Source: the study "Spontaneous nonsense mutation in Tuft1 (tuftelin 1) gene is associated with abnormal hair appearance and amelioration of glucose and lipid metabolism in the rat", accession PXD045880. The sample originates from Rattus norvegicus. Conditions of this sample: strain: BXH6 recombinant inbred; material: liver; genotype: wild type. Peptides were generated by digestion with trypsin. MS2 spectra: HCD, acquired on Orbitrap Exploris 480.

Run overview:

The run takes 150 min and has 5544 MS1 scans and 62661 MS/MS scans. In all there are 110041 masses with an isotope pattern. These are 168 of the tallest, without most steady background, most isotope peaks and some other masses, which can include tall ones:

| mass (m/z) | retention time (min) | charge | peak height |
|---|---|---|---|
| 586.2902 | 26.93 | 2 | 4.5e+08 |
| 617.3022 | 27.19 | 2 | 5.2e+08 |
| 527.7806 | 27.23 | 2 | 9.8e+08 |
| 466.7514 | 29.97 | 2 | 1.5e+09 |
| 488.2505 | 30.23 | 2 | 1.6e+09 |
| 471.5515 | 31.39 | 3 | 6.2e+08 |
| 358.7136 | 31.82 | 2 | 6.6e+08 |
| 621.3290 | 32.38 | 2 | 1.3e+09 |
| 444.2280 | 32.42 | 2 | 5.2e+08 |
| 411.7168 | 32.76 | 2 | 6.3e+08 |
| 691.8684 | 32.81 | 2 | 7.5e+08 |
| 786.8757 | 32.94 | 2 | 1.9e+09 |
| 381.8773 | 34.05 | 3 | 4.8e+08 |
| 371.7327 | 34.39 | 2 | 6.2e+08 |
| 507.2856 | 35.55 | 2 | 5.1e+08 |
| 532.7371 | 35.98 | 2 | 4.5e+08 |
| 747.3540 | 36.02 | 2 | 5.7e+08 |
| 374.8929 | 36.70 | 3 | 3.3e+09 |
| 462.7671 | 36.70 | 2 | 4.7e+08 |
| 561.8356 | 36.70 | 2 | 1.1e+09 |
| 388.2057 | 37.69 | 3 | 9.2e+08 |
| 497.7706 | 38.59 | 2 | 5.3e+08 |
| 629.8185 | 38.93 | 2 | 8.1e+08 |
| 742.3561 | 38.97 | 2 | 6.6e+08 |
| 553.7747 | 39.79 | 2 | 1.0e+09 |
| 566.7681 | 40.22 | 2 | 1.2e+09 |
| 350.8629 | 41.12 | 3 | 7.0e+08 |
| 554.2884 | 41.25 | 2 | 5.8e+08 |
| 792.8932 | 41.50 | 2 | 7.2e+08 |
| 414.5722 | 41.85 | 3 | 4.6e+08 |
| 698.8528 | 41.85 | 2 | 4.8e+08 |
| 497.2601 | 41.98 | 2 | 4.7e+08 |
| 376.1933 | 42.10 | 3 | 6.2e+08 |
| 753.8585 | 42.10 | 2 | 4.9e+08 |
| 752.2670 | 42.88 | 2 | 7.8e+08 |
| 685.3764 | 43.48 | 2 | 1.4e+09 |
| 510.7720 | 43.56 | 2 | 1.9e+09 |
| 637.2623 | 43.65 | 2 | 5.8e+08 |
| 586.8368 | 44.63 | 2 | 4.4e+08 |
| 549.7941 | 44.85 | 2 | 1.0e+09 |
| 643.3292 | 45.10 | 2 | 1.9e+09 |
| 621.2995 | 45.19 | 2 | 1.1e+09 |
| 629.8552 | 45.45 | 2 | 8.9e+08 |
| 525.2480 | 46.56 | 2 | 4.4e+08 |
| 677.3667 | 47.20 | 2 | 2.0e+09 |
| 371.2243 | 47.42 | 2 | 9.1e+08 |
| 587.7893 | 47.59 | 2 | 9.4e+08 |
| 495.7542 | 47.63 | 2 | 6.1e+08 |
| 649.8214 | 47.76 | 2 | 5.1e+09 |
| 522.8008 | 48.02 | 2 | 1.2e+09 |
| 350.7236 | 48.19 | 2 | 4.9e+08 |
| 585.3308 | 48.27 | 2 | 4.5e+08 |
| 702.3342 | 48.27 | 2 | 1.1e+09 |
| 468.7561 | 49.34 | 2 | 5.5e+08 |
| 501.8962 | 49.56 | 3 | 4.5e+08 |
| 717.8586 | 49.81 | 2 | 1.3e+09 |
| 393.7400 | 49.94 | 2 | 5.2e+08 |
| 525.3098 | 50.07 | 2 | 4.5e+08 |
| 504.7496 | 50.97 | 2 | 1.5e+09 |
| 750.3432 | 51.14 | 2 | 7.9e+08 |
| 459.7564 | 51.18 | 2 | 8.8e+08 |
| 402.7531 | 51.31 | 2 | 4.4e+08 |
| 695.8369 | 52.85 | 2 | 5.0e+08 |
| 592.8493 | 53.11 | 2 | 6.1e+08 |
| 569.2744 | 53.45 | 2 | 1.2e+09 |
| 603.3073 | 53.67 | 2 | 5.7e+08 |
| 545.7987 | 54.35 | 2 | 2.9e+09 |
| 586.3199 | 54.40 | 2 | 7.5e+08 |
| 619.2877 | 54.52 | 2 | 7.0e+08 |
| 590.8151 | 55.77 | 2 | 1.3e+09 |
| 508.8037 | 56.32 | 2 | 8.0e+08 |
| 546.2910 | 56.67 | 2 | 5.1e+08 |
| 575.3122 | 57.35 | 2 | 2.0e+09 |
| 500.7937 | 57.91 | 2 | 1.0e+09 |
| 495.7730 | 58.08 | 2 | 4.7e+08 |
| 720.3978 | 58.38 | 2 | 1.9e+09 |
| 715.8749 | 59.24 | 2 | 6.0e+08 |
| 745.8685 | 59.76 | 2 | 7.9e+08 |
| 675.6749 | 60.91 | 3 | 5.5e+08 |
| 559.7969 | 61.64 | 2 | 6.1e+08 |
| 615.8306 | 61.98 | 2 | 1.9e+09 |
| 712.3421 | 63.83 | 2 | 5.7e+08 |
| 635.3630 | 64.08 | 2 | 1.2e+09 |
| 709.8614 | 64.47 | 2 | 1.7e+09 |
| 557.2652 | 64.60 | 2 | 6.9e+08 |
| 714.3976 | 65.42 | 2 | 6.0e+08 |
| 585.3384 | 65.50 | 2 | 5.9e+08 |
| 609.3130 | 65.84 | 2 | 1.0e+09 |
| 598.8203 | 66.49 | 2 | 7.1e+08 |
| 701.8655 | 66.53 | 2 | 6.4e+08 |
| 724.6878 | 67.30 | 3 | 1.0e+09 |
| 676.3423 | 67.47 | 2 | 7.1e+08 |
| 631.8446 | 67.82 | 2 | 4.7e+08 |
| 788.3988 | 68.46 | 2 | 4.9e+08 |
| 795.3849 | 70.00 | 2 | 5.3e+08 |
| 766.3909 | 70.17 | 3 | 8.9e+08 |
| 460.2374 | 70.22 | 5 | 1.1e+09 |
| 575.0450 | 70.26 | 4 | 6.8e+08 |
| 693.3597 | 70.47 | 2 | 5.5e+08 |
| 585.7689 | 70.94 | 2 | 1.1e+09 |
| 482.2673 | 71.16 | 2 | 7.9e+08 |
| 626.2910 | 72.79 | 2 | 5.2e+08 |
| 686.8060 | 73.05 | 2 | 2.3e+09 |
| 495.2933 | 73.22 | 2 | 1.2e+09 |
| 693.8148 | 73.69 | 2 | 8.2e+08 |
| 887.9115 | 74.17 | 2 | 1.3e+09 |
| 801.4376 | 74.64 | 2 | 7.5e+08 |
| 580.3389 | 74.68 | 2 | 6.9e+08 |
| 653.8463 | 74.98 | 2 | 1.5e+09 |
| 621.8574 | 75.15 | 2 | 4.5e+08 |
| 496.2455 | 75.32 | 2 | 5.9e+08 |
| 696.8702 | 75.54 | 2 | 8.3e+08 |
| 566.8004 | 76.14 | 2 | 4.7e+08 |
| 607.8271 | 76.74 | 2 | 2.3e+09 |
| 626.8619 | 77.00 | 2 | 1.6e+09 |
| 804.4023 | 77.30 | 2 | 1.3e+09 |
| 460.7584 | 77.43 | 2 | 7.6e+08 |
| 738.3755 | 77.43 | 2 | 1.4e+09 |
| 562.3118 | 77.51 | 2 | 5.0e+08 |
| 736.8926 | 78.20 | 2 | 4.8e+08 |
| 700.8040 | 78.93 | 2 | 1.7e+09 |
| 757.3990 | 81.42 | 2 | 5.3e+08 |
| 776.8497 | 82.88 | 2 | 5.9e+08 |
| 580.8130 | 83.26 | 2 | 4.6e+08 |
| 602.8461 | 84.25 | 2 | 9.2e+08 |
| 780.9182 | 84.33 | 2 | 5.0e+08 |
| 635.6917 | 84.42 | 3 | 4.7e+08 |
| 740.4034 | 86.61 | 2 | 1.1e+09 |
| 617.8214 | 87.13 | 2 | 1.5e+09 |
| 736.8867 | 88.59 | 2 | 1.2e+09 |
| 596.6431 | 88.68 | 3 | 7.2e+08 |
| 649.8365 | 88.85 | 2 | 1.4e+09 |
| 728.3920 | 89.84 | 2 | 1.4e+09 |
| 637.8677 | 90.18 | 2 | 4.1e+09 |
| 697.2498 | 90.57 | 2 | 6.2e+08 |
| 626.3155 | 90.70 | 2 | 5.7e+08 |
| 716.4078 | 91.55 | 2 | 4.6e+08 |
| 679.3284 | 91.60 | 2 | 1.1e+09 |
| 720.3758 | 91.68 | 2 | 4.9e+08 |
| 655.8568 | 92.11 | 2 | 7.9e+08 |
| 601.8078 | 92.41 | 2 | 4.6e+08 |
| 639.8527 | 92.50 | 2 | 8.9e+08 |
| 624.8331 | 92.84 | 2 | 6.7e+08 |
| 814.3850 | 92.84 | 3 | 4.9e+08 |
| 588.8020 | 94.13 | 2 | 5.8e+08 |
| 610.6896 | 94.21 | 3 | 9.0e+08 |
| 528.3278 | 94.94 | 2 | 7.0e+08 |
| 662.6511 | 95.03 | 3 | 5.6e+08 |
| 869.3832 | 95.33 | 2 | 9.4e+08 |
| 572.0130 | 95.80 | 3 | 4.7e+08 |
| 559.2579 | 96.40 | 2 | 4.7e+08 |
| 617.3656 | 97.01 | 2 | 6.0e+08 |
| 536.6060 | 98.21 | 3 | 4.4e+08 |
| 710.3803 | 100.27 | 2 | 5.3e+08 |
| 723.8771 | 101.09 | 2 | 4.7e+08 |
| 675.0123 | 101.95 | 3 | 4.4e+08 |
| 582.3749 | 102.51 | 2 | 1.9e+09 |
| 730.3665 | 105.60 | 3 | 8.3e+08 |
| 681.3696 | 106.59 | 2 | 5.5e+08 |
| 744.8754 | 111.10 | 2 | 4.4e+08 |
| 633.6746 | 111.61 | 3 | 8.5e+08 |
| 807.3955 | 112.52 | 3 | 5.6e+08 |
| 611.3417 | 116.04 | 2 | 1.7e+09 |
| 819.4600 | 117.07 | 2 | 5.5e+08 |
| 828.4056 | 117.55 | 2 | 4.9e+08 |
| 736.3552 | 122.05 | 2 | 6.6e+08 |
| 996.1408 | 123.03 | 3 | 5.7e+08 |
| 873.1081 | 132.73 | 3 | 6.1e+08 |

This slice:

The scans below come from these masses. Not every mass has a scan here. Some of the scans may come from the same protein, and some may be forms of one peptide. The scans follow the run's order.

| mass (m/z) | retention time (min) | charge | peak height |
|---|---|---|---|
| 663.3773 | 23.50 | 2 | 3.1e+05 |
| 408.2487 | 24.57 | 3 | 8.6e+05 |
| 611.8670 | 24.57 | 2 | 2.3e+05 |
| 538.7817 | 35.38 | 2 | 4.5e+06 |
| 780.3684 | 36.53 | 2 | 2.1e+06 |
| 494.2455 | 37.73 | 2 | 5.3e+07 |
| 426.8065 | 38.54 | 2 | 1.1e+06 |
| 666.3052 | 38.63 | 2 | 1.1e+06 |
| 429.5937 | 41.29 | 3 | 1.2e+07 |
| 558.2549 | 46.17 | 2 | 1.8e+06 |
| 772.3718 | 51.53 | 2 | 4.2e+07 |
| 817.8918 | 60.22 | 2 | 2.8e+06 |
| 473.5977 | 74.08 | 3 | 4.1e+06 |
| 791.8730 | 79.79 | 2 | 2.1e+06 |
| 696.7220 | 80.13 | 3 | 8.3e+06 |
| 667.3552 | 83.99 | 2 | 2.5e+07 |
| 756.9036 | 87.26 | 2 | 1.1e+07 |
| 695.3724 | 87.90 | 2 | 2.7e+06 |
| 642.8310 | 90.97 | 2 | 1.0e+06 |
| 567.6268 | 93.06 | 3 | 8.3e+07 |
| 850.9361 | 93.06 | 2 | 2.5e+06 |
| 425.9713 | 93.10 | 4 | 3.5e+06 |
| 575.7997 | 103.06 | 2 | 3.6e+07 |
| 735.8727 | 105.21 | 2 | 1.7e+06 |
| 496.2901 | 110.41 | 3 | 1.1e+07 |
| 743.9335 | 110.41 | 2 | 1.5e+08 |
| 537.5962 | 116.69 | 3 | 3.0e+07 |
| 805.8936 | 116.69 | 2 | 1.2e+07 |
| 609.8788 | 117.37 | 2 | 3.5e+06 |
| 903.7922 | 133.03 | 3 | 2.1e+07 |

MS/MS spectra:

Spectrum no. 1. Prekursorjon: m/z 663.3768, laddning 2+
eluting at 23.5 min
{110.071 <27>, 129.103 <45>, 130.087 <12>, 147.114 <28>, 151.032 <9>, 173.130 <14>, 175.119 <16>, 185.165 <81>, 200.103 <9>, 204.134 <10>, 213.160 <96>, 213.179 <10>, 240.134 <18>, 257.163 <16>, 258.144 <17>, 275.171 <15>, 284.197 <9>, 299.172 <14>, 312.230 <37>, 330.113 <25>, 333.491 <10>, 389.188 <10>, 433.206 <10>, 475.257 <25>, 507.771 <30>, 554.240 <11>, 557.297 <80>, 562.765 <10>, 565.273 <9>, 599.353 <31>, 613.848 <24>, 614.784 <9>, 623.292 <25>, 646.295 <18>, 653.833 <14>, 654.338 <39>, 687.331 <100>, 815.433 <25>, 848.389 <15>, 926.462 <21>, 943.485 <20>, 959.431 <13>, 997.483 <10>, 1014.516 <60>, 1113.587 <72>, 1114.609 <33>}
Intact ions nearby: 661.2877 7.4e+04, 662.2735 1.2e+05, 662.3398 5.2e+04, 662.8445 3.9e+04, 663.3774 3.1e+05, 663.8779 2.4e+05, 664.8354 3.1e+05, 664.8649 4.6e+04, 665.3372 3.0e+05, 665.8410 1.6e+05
Proposed peptide: VIVAQKPDAEQK, confident, 99%
Labelled peaks:
- y1-H2O, 129.103
- y1-NH3, 130.087
- y1, 147.114
- a2, 185.165
- int AQ, 200.103
- b2, 213.160
- y2-H2O, 257.163
- y2-NH3, 258.144
- y2, 275.171
- int IVA, 284.197
- int VAQ, 299.172
- b3, 312.230
- y4, 475.257
- y9^2+, 507.771
- y10^2+, 557.297
- y11^2+, 613.848
- y6, 687.331
- y7, 815.433
- y8-NH3, 926.462
- y8, 943.485
- y9-NH3, 997.483
- y9, 1014.516
- y10, 1113.587

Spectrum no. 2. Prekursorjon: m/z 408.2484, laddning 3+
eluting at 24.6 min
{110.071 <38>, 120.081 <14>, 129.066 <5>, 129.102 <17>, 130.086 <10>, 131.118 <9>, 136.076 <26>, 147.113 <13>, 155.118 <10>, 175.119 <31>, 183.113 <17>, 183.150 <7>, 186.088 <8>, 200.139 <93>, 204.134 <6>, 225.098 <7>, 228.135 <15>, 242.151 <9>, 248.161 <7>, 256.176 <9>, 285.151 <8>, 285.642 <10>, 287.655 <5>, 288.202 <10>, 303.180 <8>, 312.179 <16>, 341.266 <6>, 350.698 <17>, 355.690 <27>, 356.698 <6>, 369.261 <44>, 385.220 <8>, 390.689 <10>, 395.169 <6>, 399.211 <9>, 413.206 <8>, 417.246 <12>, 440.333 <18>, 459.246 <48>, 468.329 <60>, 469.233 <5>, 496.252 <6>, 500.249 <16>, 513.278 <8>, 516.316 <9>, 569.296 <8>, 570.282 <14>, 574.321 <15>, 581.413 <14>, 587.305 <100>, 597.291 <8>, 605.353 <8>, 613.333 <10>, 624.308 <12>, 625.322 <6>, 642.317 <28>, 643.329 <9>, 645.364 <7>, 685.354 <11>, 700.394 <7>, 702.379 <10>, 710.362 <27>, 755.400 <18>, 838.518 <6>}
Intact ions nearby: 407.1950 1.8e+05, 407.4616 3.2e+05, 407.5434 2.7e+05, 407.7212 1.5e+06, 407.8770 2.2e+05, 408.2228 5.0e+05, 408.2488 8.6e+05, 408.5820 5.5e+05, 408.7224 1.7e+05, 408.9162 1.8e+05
Proposed peptide: RVLVLEQHTK, confident, 99%
Labelled peaks:
- imm. H, 110.071
- b2-NH3^2+, 120.081
- y1-H2O, 129.102
- y1-NH3, 130.086
- y1, 147.113
- y2, 248.161
- b2, 256.176
- a3, 341.266
- b3, 369.261
- y3, 385.220
- int EQH, 395.169
- a4, 440.333
- b4, 468.329
- y4-NH3, 496.252
- y4, 513.278
- b5, 581.413
- y5-H2O, 624.308
- y5, 642.317
- y6, 755.400
- b7, 838.518

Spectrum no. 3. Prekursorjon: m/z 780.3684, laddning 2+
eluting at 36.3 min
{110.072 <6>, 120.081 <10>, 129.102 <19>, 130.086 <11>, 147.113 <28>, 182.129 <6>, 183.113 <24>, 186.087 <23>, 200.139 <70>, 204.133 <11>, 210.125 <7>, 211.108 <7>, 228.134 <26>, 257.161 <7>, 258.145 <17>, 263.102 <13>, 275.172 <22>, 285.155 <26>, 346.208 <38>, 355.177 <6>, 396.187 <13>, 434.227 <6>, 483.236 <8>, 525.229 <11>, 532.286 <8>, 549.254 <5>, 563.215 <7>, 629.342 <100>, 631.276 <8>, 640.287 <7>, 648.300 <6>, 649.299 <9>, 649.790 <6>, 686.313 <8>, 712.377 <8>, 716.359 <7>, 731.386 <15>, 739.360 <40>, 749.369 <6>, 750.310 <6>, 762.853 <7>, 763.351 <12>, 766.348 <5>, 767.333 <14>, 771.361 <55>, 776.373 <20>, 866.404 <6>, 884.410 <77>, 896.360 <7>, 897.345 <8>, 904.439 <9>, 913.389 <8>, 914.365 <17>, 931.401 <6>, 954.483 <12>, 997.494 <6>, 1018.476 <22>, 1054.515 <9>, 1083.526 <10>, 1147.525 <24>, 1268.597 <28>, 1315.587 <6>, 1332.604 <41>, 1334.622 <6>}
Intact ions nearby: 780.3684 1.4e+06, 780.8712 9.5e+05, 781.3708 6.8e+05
Proposed peptide: QVGQENQM(ox)PWAQK, confident, 99%
Labelled peaks:
- y1-H2O, 129.102
- y1-NH3, 130.086
- y1, 147.113
- int GQ, 186.087
- a2, 200.139
- b2-H2O, 210.125
- b2-NH3, 211.108
- b2, 228.134
- a3, 257.161
- y2-NH3, 258.145
- y2, 275.172
- b3, 285.155
- y3, 346.208
- int PWA, 355.177
- b4-NH3, 396.187
- int PWAQ, 483.236
- b5-NH3, 525.229
- y4, 532.286
- y5, 629.342
- y6-CH4SO, 712.377
- b7-H2O, 766.348
- b7-NH3, 767.333
- parent-H2O^2+, 771.361
- y6, 776.373
- y7, 904.439
- b8-H2O, 913.389
- b8-NH3, 914.365
- b8, 931.401
- y8-CH4SO, 954.483
- y8, 1018.476
- y9-CH4SO, 1083.526
- y9, 1147.525
- y11-CH4SO, 1268.597
- y11-NH3, 1315.587
- y11, 1332.604

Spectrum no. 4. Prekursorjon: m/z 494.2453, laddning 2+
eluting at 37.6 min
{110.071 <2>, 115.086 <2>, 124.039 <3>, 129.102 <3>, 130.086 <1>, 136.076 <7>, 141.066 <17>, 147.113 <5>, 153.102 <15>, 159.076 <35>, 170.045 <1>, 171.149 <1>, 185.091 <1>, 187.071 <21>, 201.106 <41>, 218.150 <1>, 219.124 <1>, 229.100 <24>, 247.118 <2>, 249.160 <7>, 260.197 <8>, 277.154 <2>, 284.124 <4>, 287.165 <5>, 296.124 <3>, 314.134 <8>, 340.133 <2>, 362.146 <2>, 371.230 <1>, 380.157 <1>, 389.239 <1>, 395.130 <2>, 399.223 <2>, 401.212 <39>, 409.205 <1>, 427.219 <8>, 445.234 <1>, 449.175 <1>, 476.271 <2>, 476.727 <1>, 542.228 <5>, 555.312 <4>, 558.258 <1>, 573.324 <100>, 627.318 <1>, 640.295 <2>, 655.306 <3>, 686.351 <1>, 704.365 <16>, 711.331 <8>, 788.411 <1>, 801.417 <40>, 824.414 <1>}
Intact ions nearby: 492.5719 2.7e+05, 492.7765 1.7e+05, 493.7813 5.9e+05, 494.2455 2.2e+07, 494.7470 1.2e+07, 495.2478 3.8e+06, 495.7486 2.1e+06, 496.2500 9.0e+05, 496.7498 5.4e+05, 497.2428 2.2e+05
Proposed peptide: GEPMPSELK, confident, 99%
Labelled peaks:
- y1-H2O, 129.102
- y1-NH3, 130.086
- y1, 147.113
- a2, 159.076
- int PS, 185.091
- b2, 187.071
- int PM-CO, 201.106
- int PM, 229.100
- y2, 260.197
- b3, 284.124
- y5^2+, 287.165
- int PSE-H2O, 296.124
- int PSE, 314.134
- y3-H2O, 371.230
- y3, 389.239
- y7^2+, 401.212
- int PSEL, 427.219
- y4, 476.271
- int PMPSE, 542.228
- y5-H2O, 555.312
- y5, 573.324
- y6-H2O, 686.351
- y6, 704.365
- y7, 801.417

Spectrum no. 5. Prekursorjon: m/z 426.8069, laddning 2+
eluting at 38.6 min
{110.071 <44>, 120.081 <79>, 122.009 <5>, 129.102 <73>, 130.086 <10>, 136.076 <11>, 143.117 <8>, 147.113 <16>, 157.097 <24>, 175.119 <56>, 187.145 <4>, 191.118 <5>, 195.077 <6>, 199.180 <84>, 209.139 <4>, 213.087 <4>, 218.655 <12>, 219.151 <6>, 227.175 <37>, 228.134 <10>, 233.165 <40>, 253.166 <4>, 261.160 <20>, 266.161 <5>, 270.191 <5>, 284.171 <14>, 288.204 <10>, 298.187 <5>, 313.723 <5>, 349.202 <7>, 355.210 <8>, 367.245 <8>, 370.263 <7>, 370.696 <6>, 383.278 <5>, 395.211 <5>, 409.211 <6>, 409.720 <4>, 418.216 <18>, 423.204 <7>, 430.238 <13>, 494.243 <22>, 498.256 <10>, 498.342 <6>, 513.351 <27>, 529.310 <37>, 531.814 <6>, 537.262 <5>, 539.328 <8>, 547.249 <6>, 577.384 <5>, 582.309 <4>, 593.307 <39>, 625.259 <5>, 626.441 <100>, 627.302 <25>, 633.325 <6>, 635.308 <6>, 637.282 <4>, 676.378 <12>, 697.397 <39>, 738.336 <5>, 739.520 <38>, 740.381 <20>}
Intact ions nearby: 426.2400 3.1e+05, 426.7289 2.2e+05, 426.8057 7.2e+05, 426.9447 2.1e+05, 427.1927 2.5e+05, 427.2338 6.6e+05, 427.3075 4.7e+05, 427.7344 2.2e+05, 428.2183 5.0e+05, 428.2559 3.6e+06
Proposed peptide: ILLIRPK, possible, 55%; alternatively LLLPRIK, unlikely, 30%
Labelled peaks, assuming the first:
- y1-H2O, 129.102
- y1-NH3, 130.086
- y1, 147.113
- a2, 199.180
- b2, 227.175
- y5^2+, 313.723
- int IRP, 367.245
- y6^2+, 370.263
- int LIR, 383.278
- y4, 513.351
- y5, 626.441
- y6, 739.520
Looks chimeric with: LFVATM(ox)R (2+, m/z 427.24): y1 175.119, b2 261.160, y3 423.204, y4 494.243, y5 593.307, y6 740.381

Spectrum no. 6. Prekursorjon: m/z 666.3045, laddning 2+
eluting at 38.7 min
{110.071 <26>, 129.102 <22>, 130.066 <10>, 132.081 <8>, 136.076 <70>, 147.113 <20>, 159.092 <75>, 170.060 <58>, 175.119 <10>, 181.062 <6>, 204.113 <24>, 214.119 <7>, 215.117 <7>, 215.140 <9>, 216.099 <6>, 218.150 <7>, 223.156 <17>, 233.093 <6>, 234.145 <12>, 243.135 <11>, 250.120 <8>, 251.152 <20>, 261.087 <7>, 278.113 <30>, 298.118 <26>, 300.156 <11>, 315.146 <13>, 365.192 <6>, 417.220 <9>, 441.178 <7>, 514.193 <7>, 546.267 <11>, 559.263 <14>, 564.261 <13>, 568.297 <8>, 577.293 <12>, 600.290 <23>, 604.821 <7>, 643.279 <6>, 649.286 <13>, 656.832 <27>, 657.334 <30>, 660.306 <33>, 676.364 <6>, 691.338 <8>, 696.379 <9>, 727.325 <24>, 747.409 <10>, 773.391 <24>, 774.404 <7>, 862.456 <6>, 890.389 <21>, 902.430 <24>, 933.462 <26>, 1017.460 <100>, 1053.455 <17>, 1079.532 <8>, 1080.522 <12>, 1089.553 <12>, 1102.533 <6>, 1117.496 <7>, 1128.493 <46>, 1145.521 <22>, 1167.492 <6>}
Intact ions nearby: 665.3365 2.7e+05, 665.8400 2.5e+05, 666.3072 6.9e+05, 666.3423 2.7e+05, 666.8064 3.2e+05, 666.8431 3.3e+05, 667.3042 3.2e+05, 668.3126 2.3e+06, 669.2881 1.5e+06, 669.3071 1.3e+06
Proposed peptide: WQDELNEQNR, confident, 99%
Labelled peaks:
- imm. W, 159.092
- y1, 175.119
- b2-NH3, 298.118
- b2, 315.146
- y3, 417.220
- y4, 546.267
- y9-H2O^2+, 564.261
- y5-NH3, 643.279
- y5, 660.306
- y6, 773.391
- y7, 902.430
- y8, 1017.460
- y9-NH3, 1128.493
- y9, 1145.521
Looks chimeric with: YNYYYNTDSK (2+, m/z 665.79): y1 147.113, y2 234.145, b2 278.113, b3 441.178, y6 727.325, y7 890.389, y8 1053.455, y9 1167.492

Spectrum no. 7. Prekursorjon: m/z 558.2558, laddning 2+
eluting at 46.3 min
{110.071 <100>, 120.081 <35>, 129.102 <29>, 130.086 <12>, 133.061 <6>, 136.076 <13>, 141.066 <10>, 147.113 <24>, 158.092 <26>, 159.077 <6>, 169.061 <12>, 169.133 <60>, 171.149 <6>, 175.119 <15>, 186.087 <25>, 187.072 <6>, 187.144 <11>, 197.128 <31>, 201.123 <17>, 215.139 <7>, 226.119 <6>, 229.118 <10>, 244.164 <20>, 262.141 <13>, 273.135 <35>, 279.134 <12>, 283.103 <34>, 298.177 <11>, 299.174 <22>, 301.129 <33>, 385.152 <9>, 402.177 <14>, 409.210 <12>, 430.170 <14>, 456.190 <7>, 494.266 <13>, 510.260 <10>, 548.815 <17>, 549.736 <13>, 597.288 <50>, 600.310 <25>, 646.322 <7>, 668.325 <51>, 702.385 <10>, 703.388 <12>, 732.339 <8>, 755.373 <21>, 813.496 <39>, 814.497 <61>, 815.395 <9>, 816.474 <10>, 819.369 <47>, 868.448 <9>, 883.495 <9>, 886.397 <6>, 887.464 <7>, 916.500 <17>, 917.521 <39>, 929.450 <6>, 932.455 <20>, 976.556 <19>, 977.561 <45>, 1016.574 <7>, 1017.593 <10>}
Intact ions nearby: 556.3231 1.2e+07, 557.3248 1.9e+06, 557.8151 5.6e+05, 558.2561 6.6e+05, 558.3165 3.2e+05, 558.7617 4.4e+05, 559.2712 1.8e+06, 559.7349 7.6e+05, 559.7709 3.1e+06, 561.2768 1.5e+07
Proposed peptide: EGNFASTFDK, confident, 99%
Labelled peaks:
- imm. F, 120.081
- y1-H2O, 129.102
- y1-NH3, 130.086
- y1, 147.113
- a2, 159.077
- b2-H2O, 169.061
- b2, 187.072
- y2, 262.141
- b3-H2O, 283.103
- y3, 409.210
- b4-H2O, 430.170
- y4, 510.260
- parent-NH3^2+, 549.736
- y5, 597.288
- y6, 668.325
- y7, 815.395
- y8, 929.450

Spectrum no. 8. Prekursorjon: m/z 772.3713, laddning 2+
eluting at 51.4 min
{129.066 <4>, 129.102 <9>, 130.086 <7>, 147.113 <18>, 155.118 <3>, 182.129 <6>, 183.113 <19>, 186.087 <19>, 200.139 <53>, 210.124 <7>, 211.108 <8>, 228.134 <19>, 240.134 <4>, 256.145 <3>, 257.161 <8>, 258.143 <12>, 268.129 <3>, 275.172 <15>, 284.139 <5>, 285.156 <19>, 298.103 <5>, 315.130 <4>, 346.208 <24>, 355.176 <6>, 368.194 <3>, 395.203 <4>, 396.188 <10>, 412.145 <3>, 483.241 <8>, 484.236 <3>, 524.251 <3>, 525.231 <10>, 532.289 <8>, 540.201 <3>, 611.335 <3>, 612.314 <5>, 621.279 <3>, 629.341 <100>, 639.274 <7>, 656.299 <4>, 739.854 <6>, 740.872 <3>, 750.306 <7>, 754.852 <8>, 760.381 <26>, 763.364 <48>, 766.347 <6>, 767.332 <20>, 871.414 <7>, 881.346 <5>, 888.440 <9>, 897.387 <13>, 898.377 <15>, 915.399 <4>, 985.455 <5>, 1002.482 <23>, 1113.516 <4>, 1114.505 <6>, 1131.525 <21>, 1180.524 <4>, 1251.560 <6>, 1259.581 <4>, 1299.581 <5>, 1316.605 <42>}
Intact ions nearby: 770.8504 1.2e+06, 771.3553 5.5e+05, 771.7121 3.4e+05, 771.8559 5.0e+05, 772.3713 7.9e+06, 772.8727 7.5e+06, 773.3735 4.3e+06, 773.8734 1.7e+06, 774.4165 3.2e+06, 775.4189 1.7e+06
Compared with scan 3, the neutral mass is about 15.99 Da lighter. Shared peaks include that scan's b2, b3, y1, y2, y3, y4 and y5. Shifted by that mass: scan 3's b8 to 915.399, y6 to 760.381, y7 to 888.440, y8 to 1002.482, y9 to 1131.525.
Proposed peptide: QVGQENQMPWAQK, confident, 99%
Labelled peaks:
- y1-H2O, 129.102
- y1-NH3, 130.086
- y1, 147.113
- int GQ, 186.087
- a2, 200.139
- b2-H2O, 210.124
- b2-NH3, 211.108
- b2, 228.134
- int PW-CO, 256.145
- a3, 257.161
- y2-NH3, 258.143
- b3-NH3, 268.129
- y2, 275.172
- int PW, 284.139
- b3, 285.156
- int GQE, 315.130
- y3, 346.208
- int PWA, 355.176
- b4-H2O, 395.203
- b4-NH3, 396.188
- b5-H2O, 524.251
- b5-NH3, 525.231
- y4, 532.289
- y5-NH3, 612.314
- y5, 629.341
- b6-NH3, 639.274
- b6, 656.299
- y6, 760.381
- parent-H2O^2+, 763.364
- b7-H2O, 766.347
- b7-NH3, 767.332
- y7-NH3, 871.414
- y7, 888.440
- b8-H2O, 897.387
- b8-NH3, 898.377
- b8, 915.399
- y8-NH3, 985.455
- y8, 1002.482
- y9-H2O, 1113.516
- y9-NH3, 1114.505
- y9, 1131.525
- b10-H2O, 1180.524
- b11-H2O, 1251.560
- y10, 1259.581
- y11-NH3, 1299.581
- y11, 1316.605

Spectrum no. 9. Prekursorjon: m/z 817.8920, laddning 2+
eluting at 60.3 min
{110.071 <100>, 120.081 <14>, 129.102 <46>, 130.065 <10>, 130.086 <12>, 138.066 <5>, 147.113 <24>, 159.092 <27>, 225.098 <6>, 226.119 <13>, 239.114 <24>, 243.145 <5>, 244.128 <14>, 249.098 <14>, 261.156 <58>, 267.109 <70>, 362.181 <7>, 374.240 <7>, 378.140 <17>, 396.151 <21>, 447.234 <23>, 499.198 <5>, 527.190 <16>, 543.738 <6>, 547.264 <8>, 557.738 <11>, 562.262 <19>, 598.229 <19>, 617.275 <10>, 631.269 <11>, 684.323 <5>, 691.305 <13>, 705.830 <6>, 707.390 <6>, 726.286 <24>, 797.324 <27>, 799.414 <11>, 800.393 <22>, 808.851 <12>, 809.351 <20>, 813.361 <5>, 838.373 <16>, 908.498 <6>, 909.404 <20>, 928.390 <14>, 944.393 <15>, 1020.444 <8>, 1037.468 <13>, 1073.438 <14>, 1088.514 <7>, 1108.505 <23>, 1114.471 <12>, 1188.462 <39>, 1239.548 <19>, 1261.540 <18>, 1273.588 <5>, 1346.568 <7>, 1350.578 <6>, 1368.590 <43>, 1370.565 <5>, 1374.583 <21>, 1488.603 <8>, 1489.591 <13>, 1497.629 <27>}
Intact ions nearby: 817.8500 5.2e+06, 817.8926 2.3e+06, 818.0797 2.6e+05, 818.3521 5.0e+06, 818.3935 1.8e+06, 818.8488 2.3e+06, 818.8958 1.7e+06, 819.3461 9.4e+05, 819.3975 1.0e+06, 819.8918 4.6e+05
Proposed peptide: (pyro)-QLHGQHEDWFINK, confident, 99%
Labelled peaks:
- imm. H, 110.071
- imm. F, 120.081
- y1-H2O, 129.102
- y1-NH3, 130.086
- y1, 147.113
- imm. W, 159.092
- y2-H2O, 243.145
- y2-NH3, 244.128
- y2, 261.156
- b3, 362.181
- y3, 374.240
- b5, 547.264
- b9^2+, 557.738
- b10^2+, 631.269
- b6, 684.323
- y11^2+, 705.830
- y5, 707.390
- b7, 813.361
- b8, 928.390
- y8, 1088.514
- b9, 1114.471
- b10, 1261.540
- y10, 1273.588
Looks chimeric with: HEEMAQAFEDWNK (2+, m/z 817.85): b2 267.109, b3 396.151, y3 447.234, b4 527.190, y4 562.262, b5 598.229, y5 691.305, b6 726.286, b7 797.324, y6 838.373, y7 909.404, b8 944.393, y8 1037.468, b9 1073.438, y9 1108.505, b10 1188.462, y10 1239.548, y11 1368.590, y12 1497.629

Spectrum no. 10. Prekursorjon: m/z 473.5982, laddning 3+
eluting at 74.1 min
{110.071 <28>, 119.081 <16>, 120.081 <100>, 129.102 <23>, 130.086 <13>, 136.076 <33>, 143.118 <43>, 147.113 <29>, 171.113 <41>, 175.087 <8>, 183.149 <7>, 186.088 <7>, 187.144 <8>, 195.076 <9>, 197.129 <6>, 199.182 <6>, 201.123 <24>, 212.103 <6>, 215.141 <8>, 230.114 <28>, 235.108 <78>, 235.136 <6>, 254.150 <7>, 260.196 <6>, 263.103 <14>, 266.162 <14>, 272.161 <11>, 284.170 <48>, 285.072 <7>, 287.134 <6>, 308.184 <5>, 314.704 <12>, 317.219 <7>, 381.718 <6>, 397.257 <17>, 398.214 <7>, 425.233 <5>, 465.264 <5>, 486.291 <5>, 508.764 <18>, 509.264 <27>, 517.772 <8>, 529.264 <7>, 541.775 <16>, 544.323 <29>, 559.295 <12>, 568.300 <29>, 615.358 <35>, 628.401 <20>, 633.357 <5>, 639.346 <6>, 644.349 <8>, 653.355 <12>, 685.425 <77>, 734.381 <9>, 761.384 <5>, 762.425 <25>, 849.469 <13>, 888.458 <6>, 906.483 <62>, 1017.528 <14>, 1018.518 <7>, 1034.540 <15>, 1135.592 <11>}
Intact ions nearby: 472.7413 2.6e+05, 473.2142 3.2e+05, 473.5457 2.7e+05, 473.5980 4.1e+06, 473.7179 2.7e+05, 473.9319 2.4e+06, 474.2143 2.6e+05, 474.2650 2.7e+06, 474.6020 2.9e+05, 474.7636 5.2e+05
Proposed peptide: LGLTQGSFAFIHK, confident, 99%
Labelled peaks:
- imm. H, 110.071
- imm. F, 120.081
- y1-H2O, 129.102
- y1-NH3, 130.086
- a2, 143.118
- y1, 147.113
- b2, 171.113
- int QG, 186.088
- int LT-CO, 187.144
- int LT-H2O, 197.129
- int TQ-H2O, 212.103
- int LT, 215.141
- int TQ, 230.114
- int SF, 235.108
- int GLT-H2O, 254.150
- y2-H2O, 266.162
- int GLT, 272.161
- y2, 284.170
- int TQG, 287.134
- y5^2+, 308.184
- y6^2+, 381.718
- y3, 397.257
- y7^2+, 425.233
- y9-H2O^2+, 508.764
- y9-NH3^2+, 509.264
- y9^2+, 517.772
- y4, 544.323
- y10-H2O^2+, 559.295
- y10^2+, 568.300
- y5, 615.358
- b7-H2O, 639.346
- y12-H2O^2+, 644.349
- y12^2+, 653.355
- y6, 762.425
- y7, 849.469
- y8-H2O, 888.458
- y8, 906.483
- y9-NH3, 1017.528
- y9, 1034.540
- b11, 1135.592

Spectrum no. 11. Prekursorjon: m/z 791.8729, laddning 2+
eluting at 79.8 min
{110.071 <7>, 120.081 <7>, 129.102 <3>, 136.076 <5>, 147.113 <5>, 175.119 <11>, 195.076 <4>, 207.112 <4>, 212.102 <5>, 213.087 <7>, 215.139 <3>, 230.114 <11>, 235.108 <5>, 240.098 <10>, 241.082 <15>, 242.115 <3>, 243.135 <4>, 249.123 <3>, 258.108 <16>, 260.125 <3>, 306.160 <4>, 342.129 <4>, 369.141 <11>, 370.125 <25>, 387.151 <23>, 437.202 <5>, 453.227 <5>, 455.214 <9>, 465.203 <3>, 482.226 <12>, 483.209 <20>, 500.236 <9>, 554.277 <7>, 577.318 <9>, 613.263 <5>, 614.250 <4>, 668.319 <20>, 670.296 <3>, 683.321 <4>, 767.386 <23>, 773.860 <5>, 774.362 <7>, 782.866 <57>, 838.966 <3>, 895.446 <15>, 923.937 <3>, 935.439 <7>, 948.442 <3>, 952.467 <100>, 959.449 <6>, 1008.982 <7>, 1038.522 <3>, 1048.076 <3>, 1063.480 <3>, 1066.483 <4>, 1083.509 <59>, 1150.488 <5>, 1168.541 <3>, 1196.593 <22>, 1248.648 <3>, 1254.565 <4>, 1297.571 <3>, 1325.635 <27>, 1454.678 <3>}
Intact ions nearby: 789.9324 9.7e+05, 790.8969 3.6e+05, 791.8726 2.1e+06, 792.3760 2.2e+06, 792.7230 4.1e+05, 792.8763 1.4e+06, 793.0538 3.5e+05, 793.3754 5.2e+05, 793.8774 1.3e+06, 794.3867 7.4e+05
Proposed peptide: QEELMGQVNTFMR, confident, 99%
Labelled peaks:
- imm. F, 120.081
- y1, 175.119
- int EL-CO, 215.139
- a2, 230.114
- b2-H2O, 240.098
- b2-NH3, 241.082
- int EL, 243.135
- int TF, 249.123
- b2, 258.108
- y2, 306.160
- b3-H2O, 369.141
- b3-NH3, 370.125
- b3, 387.151
- y3, 453.227
- b4-H2O, 482.226
- b4-NH3, 483.209
- b4, 500.236
- y4, 554.277
- b5-H2O, 613.263
- b5-NH3, 614.250
- y5, 668.319
- y6, 767.386
- parent-H2O^2+, 782.866
- y7, 895.446
- y8-NH3, 935.439
- y8, 952.467
- y9-NH3, 1066.483
- y9, 1083.509
- y10, 1196.593
- y11, 1325.635
- y12, 1454.678

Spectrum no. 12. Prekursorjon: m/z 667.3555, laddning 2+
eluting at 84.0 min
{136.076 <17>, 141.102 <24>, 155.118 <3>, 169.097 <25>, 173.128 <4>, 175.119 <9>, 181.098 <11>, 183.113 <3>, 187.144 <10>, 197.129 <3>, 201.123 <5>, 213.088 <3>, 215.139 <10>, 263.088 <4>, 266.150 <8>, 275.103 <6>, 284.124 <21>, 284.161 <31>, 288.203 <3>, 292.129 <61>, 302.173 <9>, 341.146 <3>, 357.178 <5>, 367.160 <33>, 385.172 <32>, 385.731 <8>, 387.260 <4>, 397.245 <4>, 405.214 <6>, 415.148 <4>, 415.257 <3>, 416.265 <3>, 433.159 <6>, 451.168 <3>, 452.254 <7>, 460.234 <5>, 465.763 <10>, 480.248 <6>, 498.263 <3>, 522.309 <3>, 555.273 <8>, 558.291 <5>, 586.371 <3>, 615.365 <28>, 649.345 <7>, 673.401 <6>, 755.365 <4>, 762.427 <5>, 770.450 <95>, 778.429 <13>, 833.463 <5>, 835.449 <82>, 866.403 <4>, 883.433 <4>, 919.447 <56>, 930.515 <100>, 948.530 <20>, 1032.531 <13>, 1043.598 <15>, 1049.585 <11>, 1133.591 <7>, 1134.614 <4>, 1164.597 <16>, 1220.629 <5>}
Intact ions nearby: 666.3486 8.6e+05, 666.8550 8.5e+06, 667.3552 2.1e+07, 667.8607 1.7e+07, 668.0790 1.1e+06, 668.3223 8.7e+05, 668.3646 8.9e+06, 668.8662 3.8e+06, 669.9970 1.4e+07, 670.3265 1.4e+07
Proposed peptide: LSTLC(mmts)PSAVLQR, confident, 99%
Labelled peaks:
- a2, 173.128
- y1, 175.119
- b2-H2O, 183.113
- b2, 201.123
- b3-H2O, 284.161
- b3, 302.173
- y7^2+, 385.731
- a4, 387.260
- b4-H2O, 397.245
- b4, 415.257
- y3, 416.265
- int STLC(mmts), 451.168
- y8^2+, 460.234
- y10-H2O^2+, 558.291
- y5, 586.371
- y6, 673.401
- y7, 770.450
- y8, 919.447
- y9, 1032.531
- y10, 1133.591
- y11, 1220.629
Looks chimeric with: YQIPALAQAGFR (2+, m/z 667.87): b2 292.129, b3 405.214, y6 649.345, y7 762.427, y8 833.463, y9 930.515, y10 1043.598

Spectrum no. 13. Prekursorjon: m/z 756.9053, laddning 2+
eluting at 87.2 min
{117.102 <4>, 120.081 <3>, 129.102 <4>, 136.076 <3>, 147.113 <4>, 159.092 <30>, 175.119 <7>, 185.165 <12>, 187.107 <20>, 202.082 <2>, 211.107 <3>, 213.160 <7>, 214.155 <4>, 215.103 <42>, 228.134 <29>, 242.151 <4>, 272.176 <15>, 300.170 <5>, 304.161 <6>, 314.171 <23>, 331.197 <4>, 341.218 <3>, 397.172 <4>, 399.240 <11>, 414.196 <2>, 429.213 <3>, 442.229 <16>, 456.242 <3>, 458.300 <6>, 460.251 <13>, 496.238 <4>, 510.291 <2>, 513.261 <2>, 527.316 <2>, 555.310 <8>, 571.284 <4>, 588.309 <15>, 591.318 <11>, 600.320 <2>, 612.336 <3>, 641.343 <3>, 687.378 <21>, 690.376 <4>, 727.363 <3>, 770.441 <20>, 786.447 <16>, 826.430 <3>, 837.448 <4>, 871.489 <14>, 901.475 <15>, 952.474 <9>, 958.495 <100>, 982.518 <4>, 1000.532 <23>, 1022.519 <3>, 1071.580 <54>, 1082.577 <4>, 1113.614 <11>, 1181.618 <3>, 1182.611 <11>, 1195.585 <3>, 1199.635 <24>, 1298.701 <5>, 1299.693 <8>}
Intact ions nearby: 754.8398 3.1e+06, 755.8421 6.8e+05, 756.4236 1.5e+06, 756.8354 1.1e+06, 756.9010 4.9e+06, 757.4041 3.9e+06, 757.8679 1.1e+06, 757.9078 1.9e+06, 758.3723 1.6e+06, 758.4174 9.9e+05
Proposed peptide: DVVQLGDVVQGVER, confident, 99%
Labelled peaks:
- y1, 175.119
- a2, 187.107
- int QL-CO, 214.155
- b2, 215.103
- int VQ, 228.134
- int QL, 242.151
- y2, 304.161
- b3, 314.171
- int VQL, 341.218
- int QLGD, 414.196
- b4, 442.229
- y4, 460.251
- a5, 527.316
- b5, 555.310
- y5-NH3, 571.284
- y5, 588.309
- y11-H2O^2+, 591.318
- y11^2+, 600.320
- b6, 612.336
- y12-NH3^2+, 641.343
- y6, 687.378
- b7, 727.363
- y7, 786.447
- b8, 826.430
- y8, 901.475
- y9, 958.495
- y10, 1071.580
- y11-H2O, 1181.618
- y11-NH3, 1182.611
- y11, 1199.635
- y12, 1298.701

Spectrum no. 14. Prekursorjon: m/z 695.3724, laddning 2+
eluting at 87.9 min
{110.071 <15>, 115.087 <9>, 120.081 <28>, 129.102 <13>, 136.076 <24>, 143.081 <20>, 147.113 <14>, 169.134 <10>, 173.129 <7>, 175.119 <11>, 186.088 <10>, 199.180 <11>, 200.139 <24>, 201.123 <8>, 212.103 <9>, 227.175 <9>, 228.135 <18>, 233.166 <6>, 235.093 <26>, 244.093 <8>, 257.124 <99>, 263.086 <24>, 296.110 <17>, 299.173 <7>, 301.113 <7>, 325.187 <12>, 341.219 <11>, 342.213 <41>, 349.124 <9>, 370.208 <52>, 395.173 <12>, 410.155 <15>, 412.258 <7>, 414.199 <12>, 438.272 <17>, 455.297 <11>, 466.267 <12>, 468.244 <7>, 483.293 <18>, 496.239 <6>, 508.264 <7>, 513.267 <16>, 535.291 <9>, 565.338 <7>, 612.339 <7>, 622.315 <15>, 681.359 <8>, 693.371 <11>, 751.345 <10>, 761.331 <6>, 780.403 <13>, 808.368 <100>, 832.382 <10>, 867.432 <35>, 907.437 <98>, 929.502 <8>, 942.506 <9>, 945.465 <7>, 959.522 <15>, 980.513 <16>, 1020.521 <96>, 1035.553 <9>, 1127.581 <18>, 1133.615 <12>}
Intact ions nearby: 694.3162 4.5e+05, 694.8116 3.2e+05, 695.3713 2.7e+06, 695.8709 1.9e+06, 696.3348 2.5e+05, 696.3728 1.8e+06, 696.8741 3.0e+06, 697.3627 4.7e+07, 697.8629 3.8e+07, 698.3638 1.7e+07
Proposed peptide: AANILVGENLVC(mmts)K, probable, 90%
Labelled peaks:
- a2, 115.087
- y1-H2O, 129.102
- b2, 143.081
- y1, 147.113
- int AN, 186.088
- int IL-CO, 199.180
- int NI-CO, 200.139
- int IL, 227.175
- int NI, 228.135
- int EN, 244.093
- b3, 257.124
- y2, 296.110
- int ANI, 299.173
- int GEN, 301.113
- int NIL, 341.219
- a4, 342.213
- b4, 370.208
- int ANIL, 412.258
- int GENL, 414.199
- a5, 455.297
- b5-NH3, 466.267
- b5, 483.293
- y4, 508.264
- b6-NH3, 565.338
- y6, 751.345
- y7, 808.368
- y8, 907.437
- y9, 1020.521
- y10, 1133.615

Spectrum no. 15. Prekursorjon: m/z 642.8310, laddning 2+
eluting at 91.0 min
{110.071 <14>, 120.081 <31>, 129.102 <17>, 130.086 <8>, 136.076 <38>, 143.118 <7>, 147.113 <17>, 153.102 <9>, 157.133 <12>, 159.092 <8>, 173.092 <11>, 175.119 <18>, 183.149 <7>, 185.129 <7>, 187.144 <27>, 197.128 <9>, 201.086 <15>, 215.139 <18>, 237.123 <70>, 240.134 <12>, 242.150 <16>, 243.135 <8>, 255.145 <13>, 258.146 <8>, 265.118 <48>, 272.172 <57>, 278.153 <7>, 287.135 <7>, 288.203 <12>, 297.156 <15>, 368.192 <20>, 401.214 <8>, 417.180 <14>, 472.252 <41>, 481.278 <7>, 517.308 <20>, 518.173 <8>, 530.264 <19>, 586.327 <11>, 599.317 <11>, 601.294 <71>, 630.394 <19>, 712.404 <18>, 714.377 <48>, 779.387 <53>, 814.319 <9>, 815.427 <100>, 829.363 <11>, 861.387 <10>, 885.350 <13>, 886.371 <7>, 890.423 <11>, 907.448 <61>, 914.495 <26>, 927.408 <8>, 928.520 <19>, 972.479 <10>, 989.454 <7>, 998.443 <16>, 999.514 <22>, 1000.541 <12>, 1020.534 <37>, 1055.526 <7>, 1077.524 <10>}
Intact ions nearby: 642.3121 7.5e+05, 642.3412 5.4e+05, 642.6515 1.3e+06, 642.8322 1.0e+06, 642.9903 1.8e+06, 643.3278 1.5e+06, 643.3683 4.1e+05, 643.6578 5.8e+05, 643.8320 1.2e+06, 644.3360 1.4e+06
Proposed peptide: TYIQC(mmts)IAAISR, confident, 99%
Labelled peaks:
- imm. Y, 136.076
- y1, 175.119
- a2, 237.123
- b2, 265.118
- y5, 517.308
- y6, 630.394
- y7, 779.387
- y8-NH3, 890.423
- y8, 907.448
- y9, 1020.534

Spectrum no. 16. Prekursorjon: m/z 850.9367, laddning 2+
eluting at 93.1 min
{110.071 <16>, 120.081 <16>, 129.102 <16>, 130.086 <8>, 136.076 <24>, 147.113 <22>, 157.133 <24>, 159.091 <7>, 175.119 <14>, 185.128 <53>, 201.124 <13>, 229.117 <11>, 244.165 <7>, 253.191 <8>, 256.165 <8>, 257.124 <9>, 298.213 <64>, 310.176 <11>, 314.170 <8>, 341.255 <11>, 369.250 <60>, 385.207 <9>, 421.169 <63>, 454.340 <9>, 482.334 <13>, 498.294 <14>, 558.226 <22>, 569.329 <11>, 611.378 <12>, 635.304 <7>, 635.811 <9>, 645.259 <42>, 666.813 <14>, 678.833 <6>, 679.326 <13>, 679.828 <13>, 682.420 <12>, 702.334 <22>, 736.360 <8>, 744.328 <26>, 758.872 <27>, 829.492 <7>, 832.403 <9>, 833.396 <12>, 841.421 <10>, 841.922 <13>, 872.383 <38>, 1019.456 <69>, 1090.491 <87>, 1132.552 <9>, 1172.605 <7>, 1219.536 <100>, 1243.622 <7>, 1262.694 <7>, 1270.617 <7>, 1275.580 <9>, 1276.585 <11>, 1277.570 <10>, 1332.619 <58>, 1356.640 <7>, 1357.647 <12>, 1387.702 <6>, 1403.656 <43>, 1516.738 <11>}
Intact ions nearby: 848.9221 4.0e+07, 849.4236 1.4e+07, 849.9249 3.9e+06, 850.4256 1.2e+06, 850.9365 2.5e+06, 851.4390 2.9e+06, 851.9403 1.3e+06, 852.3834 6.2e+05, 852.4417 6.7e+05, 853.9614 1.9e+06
Proposed peptide: ALLALEAFQVSHPC(mmts)R, confident, 99%
Labelled peaks:
- imm. H, 110.071
- imm. F, 120.081
- a2, 157.133
- y1, 175.119
- b2, 185.128
- b3, 298.213
- int ALE, 314.170
- a4, 341.255
- b4, 369.250
- int ALEA, 385.207
- y3, 421.169
- a5, 454.340
- b5, 482.334
- y4, 558.226
- b6, 611.378
- y5, 645.259
- y11^2+, 666.813
- b7, 682.420
- y12^2+, 702.334
- y6, 744.328
- y13^2+, 758.872
- parent-H2O^2+, 841.922
- y7, 872.383
- y8, 1019.456
- y9, 1090.491
- y10, 1219.536
- b12-H2O, 1262.694
- y11, 1332.619
- y12, 1403.656
- y13, 1516.738

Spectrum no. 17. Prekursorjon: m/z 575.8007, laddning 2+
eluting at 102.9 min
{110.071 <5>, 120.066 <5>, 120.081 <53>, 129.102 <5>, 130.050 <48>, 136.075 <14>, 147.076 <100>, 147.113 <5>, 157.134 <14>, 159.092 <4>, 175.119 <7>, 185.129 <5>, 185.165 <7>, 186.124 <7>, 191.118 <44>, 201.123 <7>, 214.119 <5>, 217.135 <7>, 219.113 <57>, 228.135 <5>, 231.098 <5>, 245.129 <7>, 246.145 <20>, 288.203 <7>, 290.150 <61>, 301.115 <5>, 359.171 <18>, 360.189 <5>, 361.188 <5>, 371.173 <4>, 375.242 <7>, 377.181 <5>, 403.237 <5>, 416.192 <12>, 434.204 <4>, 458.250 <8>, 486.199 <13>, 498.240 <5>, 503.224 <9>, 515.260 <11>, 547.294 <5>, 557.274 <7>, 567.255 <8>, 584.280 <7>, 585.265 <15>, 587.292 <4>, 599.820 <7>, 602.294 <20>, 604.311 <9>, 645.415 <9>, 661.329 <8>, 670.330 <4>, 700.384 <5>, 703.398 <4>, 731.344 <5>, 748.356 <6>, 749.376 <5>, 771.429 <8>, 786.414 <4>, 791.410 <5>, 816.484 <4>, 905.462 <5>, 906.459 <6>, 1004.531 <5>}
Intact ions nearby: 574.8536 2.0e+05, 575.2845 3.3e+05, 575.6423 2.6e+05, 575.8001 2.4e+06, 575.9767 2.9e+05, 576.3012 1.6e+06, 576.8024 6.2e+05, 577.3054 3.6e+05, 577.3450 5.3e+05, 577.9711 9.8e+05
Proposed peptide: no confident match

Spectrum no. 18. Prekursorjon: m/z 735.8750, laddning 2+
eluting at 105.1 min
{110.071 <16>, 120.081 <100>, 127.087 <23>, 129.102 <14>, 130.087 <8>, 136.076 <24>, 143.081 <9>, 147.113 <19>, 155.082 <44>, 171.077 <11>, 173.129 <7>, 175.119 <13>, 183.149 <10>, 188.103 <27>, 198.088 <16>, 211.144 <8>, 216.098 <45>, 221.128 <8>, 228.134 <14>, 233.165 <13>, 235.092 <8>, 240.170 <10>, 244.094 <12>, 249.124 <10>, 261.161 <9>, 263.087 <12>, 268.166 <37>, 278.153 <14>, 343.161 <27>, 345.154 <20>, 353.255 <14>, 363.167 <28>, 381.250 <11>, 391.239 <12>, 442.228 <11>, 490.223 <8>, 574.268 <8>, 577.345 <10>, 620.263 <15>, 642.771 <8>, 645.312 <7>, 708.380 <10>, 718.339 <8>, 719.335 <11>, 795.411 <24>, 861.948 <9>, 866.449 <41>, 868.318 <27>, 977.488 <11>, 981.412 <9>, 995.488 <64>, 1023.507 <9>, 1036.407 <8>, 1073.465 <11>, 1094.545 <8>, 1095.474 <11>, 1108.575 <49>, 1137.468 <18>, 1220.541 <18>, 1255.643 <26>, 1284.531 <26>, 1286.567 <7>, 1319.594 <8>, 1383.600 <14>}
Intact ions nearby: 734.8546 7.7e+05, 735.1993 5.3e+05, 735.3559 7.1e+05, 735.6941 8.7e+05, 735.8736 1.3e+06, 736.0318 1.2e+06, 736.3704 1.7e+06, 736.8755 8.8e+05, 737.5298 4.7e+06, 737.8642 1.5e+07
Proposed peptide: NTFLEASMSVIMK, confident, 99%
Labelled peaks:
- imm. F, 120.081
- y1-H2O, 129.102
- y1-NH3, 130.087
- y1, 147.113
- a2, 188.103
- b2-H2O, 198.088
- b2, 216.098
- int TF-CO, 221.128
- int FL-CO, 233.165
- int TF, 249.124
- int FL, 261.161
- y2, 278.153
- b3-H2O, 345.154
- b3, 363.167
- y3, 391.239
- y6, 708.380
- y7, 795.411
- y8, 866.449
- y9-H2O, 977.488
- y9, 995.488
- y10, 1108.575
- y11, 1255.643

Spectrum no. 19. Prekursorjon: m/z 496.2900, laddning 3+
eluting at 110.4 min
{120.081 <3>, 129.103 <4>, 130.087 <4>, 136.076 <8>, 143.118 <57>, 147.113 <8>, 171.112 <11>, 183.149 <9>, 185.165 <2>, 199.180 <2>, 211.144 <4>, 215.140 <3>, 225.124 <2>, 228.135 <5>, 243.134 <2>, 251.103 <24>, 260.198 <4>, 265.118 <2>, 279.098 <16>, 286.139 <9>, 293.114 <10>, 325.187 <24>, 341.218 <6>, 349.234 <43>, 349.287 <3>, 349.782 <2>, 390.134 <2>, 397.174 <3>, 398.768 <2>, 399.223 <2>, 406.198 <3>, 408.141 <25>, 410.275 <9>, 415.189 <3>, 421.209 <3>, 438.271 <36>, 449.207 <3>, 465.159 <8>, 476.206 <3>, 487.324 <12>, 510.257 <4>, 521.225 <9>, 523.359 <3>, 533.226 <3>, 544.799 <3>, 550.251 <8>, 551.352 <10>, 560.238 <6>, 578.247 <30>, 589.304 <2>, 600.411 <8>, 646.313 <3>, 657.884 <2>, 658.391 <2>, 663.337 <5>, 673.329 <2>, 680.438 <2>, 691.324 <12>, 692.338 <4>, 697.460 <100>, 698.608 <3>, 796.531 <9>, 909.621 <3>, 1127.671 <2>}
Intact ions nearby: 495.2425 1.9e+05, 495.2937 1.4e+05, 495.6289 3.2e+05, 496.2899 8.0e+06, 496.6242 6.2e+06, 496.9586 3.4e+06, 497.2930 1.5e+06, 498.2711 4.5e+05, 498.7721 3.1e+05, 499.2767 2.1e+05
Proposed peptide: GIDYEIVPINLIK, confident, 99%
Labelled peaks:
- y1-H2O, 129.103
- y1-NH3, 130.087
- imm. Y, 136.076
- a2, 143.118
- y1, 147.113
- b2, 171.112
- int PI-CO, 183.149
- int PI, 211.144
- int EI-CO, 215.140
- int EI-H2O, 225.124
- int IN, 228.135
- int EI, 243.134
- int DY-CO, 251.103
- y2, 260.198
- int YE-CO, 265.118
- int DY, 279.098
- b3, 286.139
- int YE, 293.114
- int PIN, 325.187
- int INL, 341.218
- y6^2+, 349.234
- y7^2+, 398.768
- int YEI, 406.198
- int DYE, 408.141
- a4, 421.209
- int PINL, 438.271
- b4, 449.207
- y4, 487.324
- int IDYE, 521.225
- a5, 550.251
- int PINLI, 551.352
- b5-H2O, 560.238
- b5, 578.247
- y5, 600.411
- a6, 663.337
- b6-H2O, 673.329
- y6-NH3, 680.438
- b6, 691.324
- y6, 697.460
- y7, 796.531
- y8, 909.621

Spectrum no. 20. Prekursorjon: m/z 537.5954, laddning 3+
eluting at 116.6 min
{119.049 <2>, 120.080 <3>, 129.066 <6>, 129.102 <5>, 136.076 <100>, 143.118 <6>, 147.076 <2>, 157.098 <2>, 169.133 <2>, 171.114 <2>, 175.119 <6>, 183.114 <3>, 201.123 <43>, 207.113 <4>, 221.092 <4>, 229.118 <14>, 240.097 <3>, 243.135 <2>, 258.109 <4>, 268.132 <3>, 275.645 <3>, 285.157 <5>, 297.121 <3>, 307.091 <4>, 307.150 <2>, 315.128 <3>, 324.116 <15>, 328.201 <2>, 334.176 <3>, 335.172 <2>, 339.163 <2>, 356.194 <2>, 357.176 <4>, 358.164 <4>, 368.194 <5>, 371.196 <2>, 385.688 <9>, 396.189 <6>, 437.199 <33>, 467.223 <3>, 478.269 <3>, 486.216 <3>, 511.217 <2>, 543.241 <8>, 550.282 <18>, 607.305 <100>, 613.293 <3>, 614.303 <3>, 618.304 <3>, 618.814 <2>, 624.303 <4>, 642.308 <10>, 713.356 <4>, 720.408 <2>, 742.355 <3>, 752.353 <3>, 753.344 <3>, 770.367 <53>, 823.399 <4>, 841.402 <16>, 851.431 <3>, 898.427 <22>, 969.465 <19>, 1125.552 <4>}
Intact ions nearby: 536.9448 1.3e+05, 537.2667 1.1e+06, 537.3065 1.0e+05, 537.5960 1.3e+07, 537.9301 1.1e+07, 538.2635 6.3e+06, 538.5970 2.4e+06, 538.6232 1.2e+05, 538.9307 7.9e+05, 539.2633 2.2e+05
Proposed peptide: DLEQGVAGAYGLLC(mmts)R, confident, 99%
Labelled peaks:
- int AG, 129.066
- int GV-CO, 129.102
- imm. Y, 136.076
- int VA-CO, 143.118
- int GV, 157.098
- int VA, 171.114
- y1, 175.119
- a2, 201.123
- int YG, 221.092
- b2, 229.118
- int EQ-H2O, 240.097
- int LE, 243.135
- int EQ, 258.109
- y4^2+, 275.645
- int QGV, 285.157
- int EQG-H2O, 297.121
- y2-NH3, 307.091
- int EQG, 315.128
- y2, 324.116
- int YGL, 334.176
- int QGVA, 356.194
- b3, 358.164
- y6^2+, 385.688
- y3, 437.199
- b4, 486.216
- b5, 543.241
- y4, 550.282
- y5, 607.305
- b6-H2O, 624.303
- b6, 642.308
- b8-H2O, 752.353
- b8-NH3, 753.344
- b8, 770.367
- b9-H2O, 823.399
- b9, 841.402
- y8, 898.427
- y9, 969.465
- y11, 1125.552

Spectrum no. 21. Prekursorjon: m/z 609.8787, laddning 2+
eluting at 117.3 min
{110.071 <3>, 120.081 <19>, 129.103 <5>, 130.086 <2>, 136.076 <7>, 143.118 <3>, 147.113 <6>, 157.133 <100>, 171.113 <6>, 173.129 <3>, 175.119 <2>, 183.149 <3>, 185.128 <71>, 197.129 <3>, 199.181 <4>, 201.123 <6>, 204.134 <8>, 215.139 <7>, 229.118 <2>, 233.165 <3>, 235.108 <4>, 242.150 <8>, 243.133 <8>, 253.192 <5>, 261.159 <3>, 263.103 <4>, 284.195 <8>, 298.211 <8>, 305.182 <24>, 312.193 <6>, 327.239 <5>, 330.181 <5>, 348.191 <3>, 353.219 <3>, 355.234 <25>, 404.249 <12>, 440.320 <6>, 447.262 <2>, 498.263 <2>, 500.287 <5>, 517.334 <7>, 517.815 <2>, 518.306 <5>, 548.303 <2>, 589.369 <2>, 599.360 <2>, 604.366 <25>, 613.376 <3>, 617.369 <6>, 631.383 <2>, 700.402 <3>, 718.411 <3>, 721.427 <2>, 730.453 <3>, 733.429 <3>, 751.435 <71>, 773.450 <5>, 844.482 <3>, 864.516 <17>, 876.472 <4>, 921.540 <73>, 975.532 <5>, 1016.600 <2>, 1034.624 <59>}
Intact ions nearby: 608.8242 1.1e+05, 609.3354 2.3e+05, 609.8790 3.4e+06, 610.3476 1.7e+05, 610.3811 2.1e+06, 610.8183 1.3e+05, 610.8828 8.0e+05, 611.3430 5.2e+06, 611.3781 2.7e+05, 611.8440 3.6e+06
Proposed peptide: AILGIFSLVTGK, confident, 99%
Labelled peaks:
- imm. F, 120.081
- y1-H2O, 129.103
- y1-NH3, 130.086
- int LG-CO, 143.118
- y1, 147.113
- a2, 157.133
- int LG, 171.113
- int SL-CO, 173.129
- b2, 185.128
- int SL, 201.123
- y2, 204.134
- int IF-CO, 233.165
- int FS, 235.108
- int IF, 261.159
- int ILG, 284.195
- b3, 298.211
- y3, 305.182
- a4, 327.239
- int IFS-H2O, 330.181
- int IFS, 348.191
- b4, 355.234
- y4, 404.249
- int FSLV, 447.262
- y5, 517.334
- y10^2+, 517.815
- y6, 604.366
- y7-H2O, 733.429
- y7, 751.435
- y8, 864.516
- y9, 921.540
- y10, 1034.624

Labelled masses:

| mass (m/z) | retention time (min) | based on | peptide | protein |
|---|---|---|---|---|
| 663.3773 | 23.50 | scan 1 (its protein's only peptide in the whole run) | VIVAQKPDAEQK | Cwc22 (rests on one peptide) |
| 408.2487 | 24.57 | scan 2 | RVLVLEQHTK | Retsat |
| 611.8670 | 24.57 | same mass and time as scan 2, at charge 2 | RVLVLEQHTK | Retsat |
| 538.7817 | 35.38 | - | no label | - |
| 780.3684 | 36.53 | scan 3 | QVGQENQM(ox)PWAQK | Gstz1 |
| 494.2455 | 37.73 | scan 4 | GEPMPSELK | Grhpr |
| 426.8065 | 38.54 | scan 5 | ILLIRPK (uncertain) | Nadsyn1, if the peptide is right |
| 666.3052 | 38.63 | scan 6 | WQDELNEQNR | Engase |
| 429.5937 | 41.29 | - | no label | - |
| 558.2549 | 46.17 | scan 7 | EGNFASTFDK | Serpina10 |
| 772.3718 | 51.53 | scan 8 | QVGQENQMPWAQK | Gstz1 |
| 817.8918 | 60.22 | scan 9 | (pyro)-QLHGQHEDWFINK | Dguok |
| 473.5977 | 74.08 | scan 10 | LGLTQGSFAFIHK | Serpina10 |
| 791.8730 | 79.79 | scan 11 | QEELMGQVNTFMR | Dguok |
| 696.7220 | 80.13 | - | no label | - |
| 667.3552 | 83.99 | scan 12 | LSTLC(mmts)PSAVLQR | Cand1 |
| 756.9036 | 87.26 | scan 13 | DVVQLGDVVQGVER | Sirt3 |
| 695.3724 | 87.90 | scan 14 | AANILVGENLVC(mmts)K | a variant or close relative of Lyn |
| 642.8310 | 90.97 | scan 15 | TYIQC(mmts)IAAISR | Cand1 |
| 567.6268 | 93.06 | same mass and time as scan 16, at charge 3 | ALLALEAFQVSHPC(mmts)R | Gstz1 |
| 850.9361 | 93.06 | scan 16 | ALLALEAFQVSHPC(mmts)R | Gstz1 |
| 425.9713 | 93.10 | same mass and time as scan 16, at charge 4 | ALLALEAFQVSHPC(mmts)R | Gstz1 |
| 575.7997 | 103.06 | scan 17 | no label | - |
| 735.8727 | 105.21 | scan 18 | NTFLEASMSVIMK | a variant or close relative of Retsat |
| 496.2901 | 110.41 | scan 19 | GIDYEIVPINLIK | Gstz1 |
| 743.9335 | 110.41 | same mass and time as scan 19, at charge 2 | GIDYEIVPINLIK | Gstz1 |
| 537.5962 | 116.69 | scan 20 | DLEQGVAGAYGLLC(mmts)R | Grhpr |
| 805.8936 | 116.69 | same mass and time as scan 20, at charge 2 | DLEQGVAGAYGLLC(mmts)R | Grhpr |
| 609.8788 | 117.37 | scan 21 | AILGIFSLVTGK | Nadsyn1 |
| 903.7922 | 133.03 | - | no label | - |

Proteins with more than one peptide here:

- Scans 2 and 18: 2 peptides of All-trans-retinol 13,14-reductase (Retsat, Q8VHE9) or of its close relatives.
- Scans 3, 8, 16 and 19: 3 peptides of Maleylacetoacetate isomerase (Gstz1, P57113). These scans cover residues 28-40, 121-133 and 192-206 of its 216 residues.
- Scans 4 and 20: 2 peptides of Glyoxylate reductase/hydroxypyruvate reductase (Grhpr, A0A8J8XIM5). These scans cover residues 88-102 and 363-371 of its 372 residues.
- Scans 7 and 10: 2 peptides of Protein Z-dependent protease inhibitor (Serpina10, Q62975). These scans cover residues 150-162 and 264-273 of its 436 residues.
- Scans 9 and 11: 2 peptides of Deoxyguanosine kinase (Dguok, A0A0G2K478). These scans cover residues 277-289 and 319-331 of its 333 residues.
- Scans 12 and 15: 2 peptides of Cullin-associated NEDD8-dissociated protein 1 (Cand1, P97536). These scans cover residues 233-243 and 1130-1141 of its 1230 residues.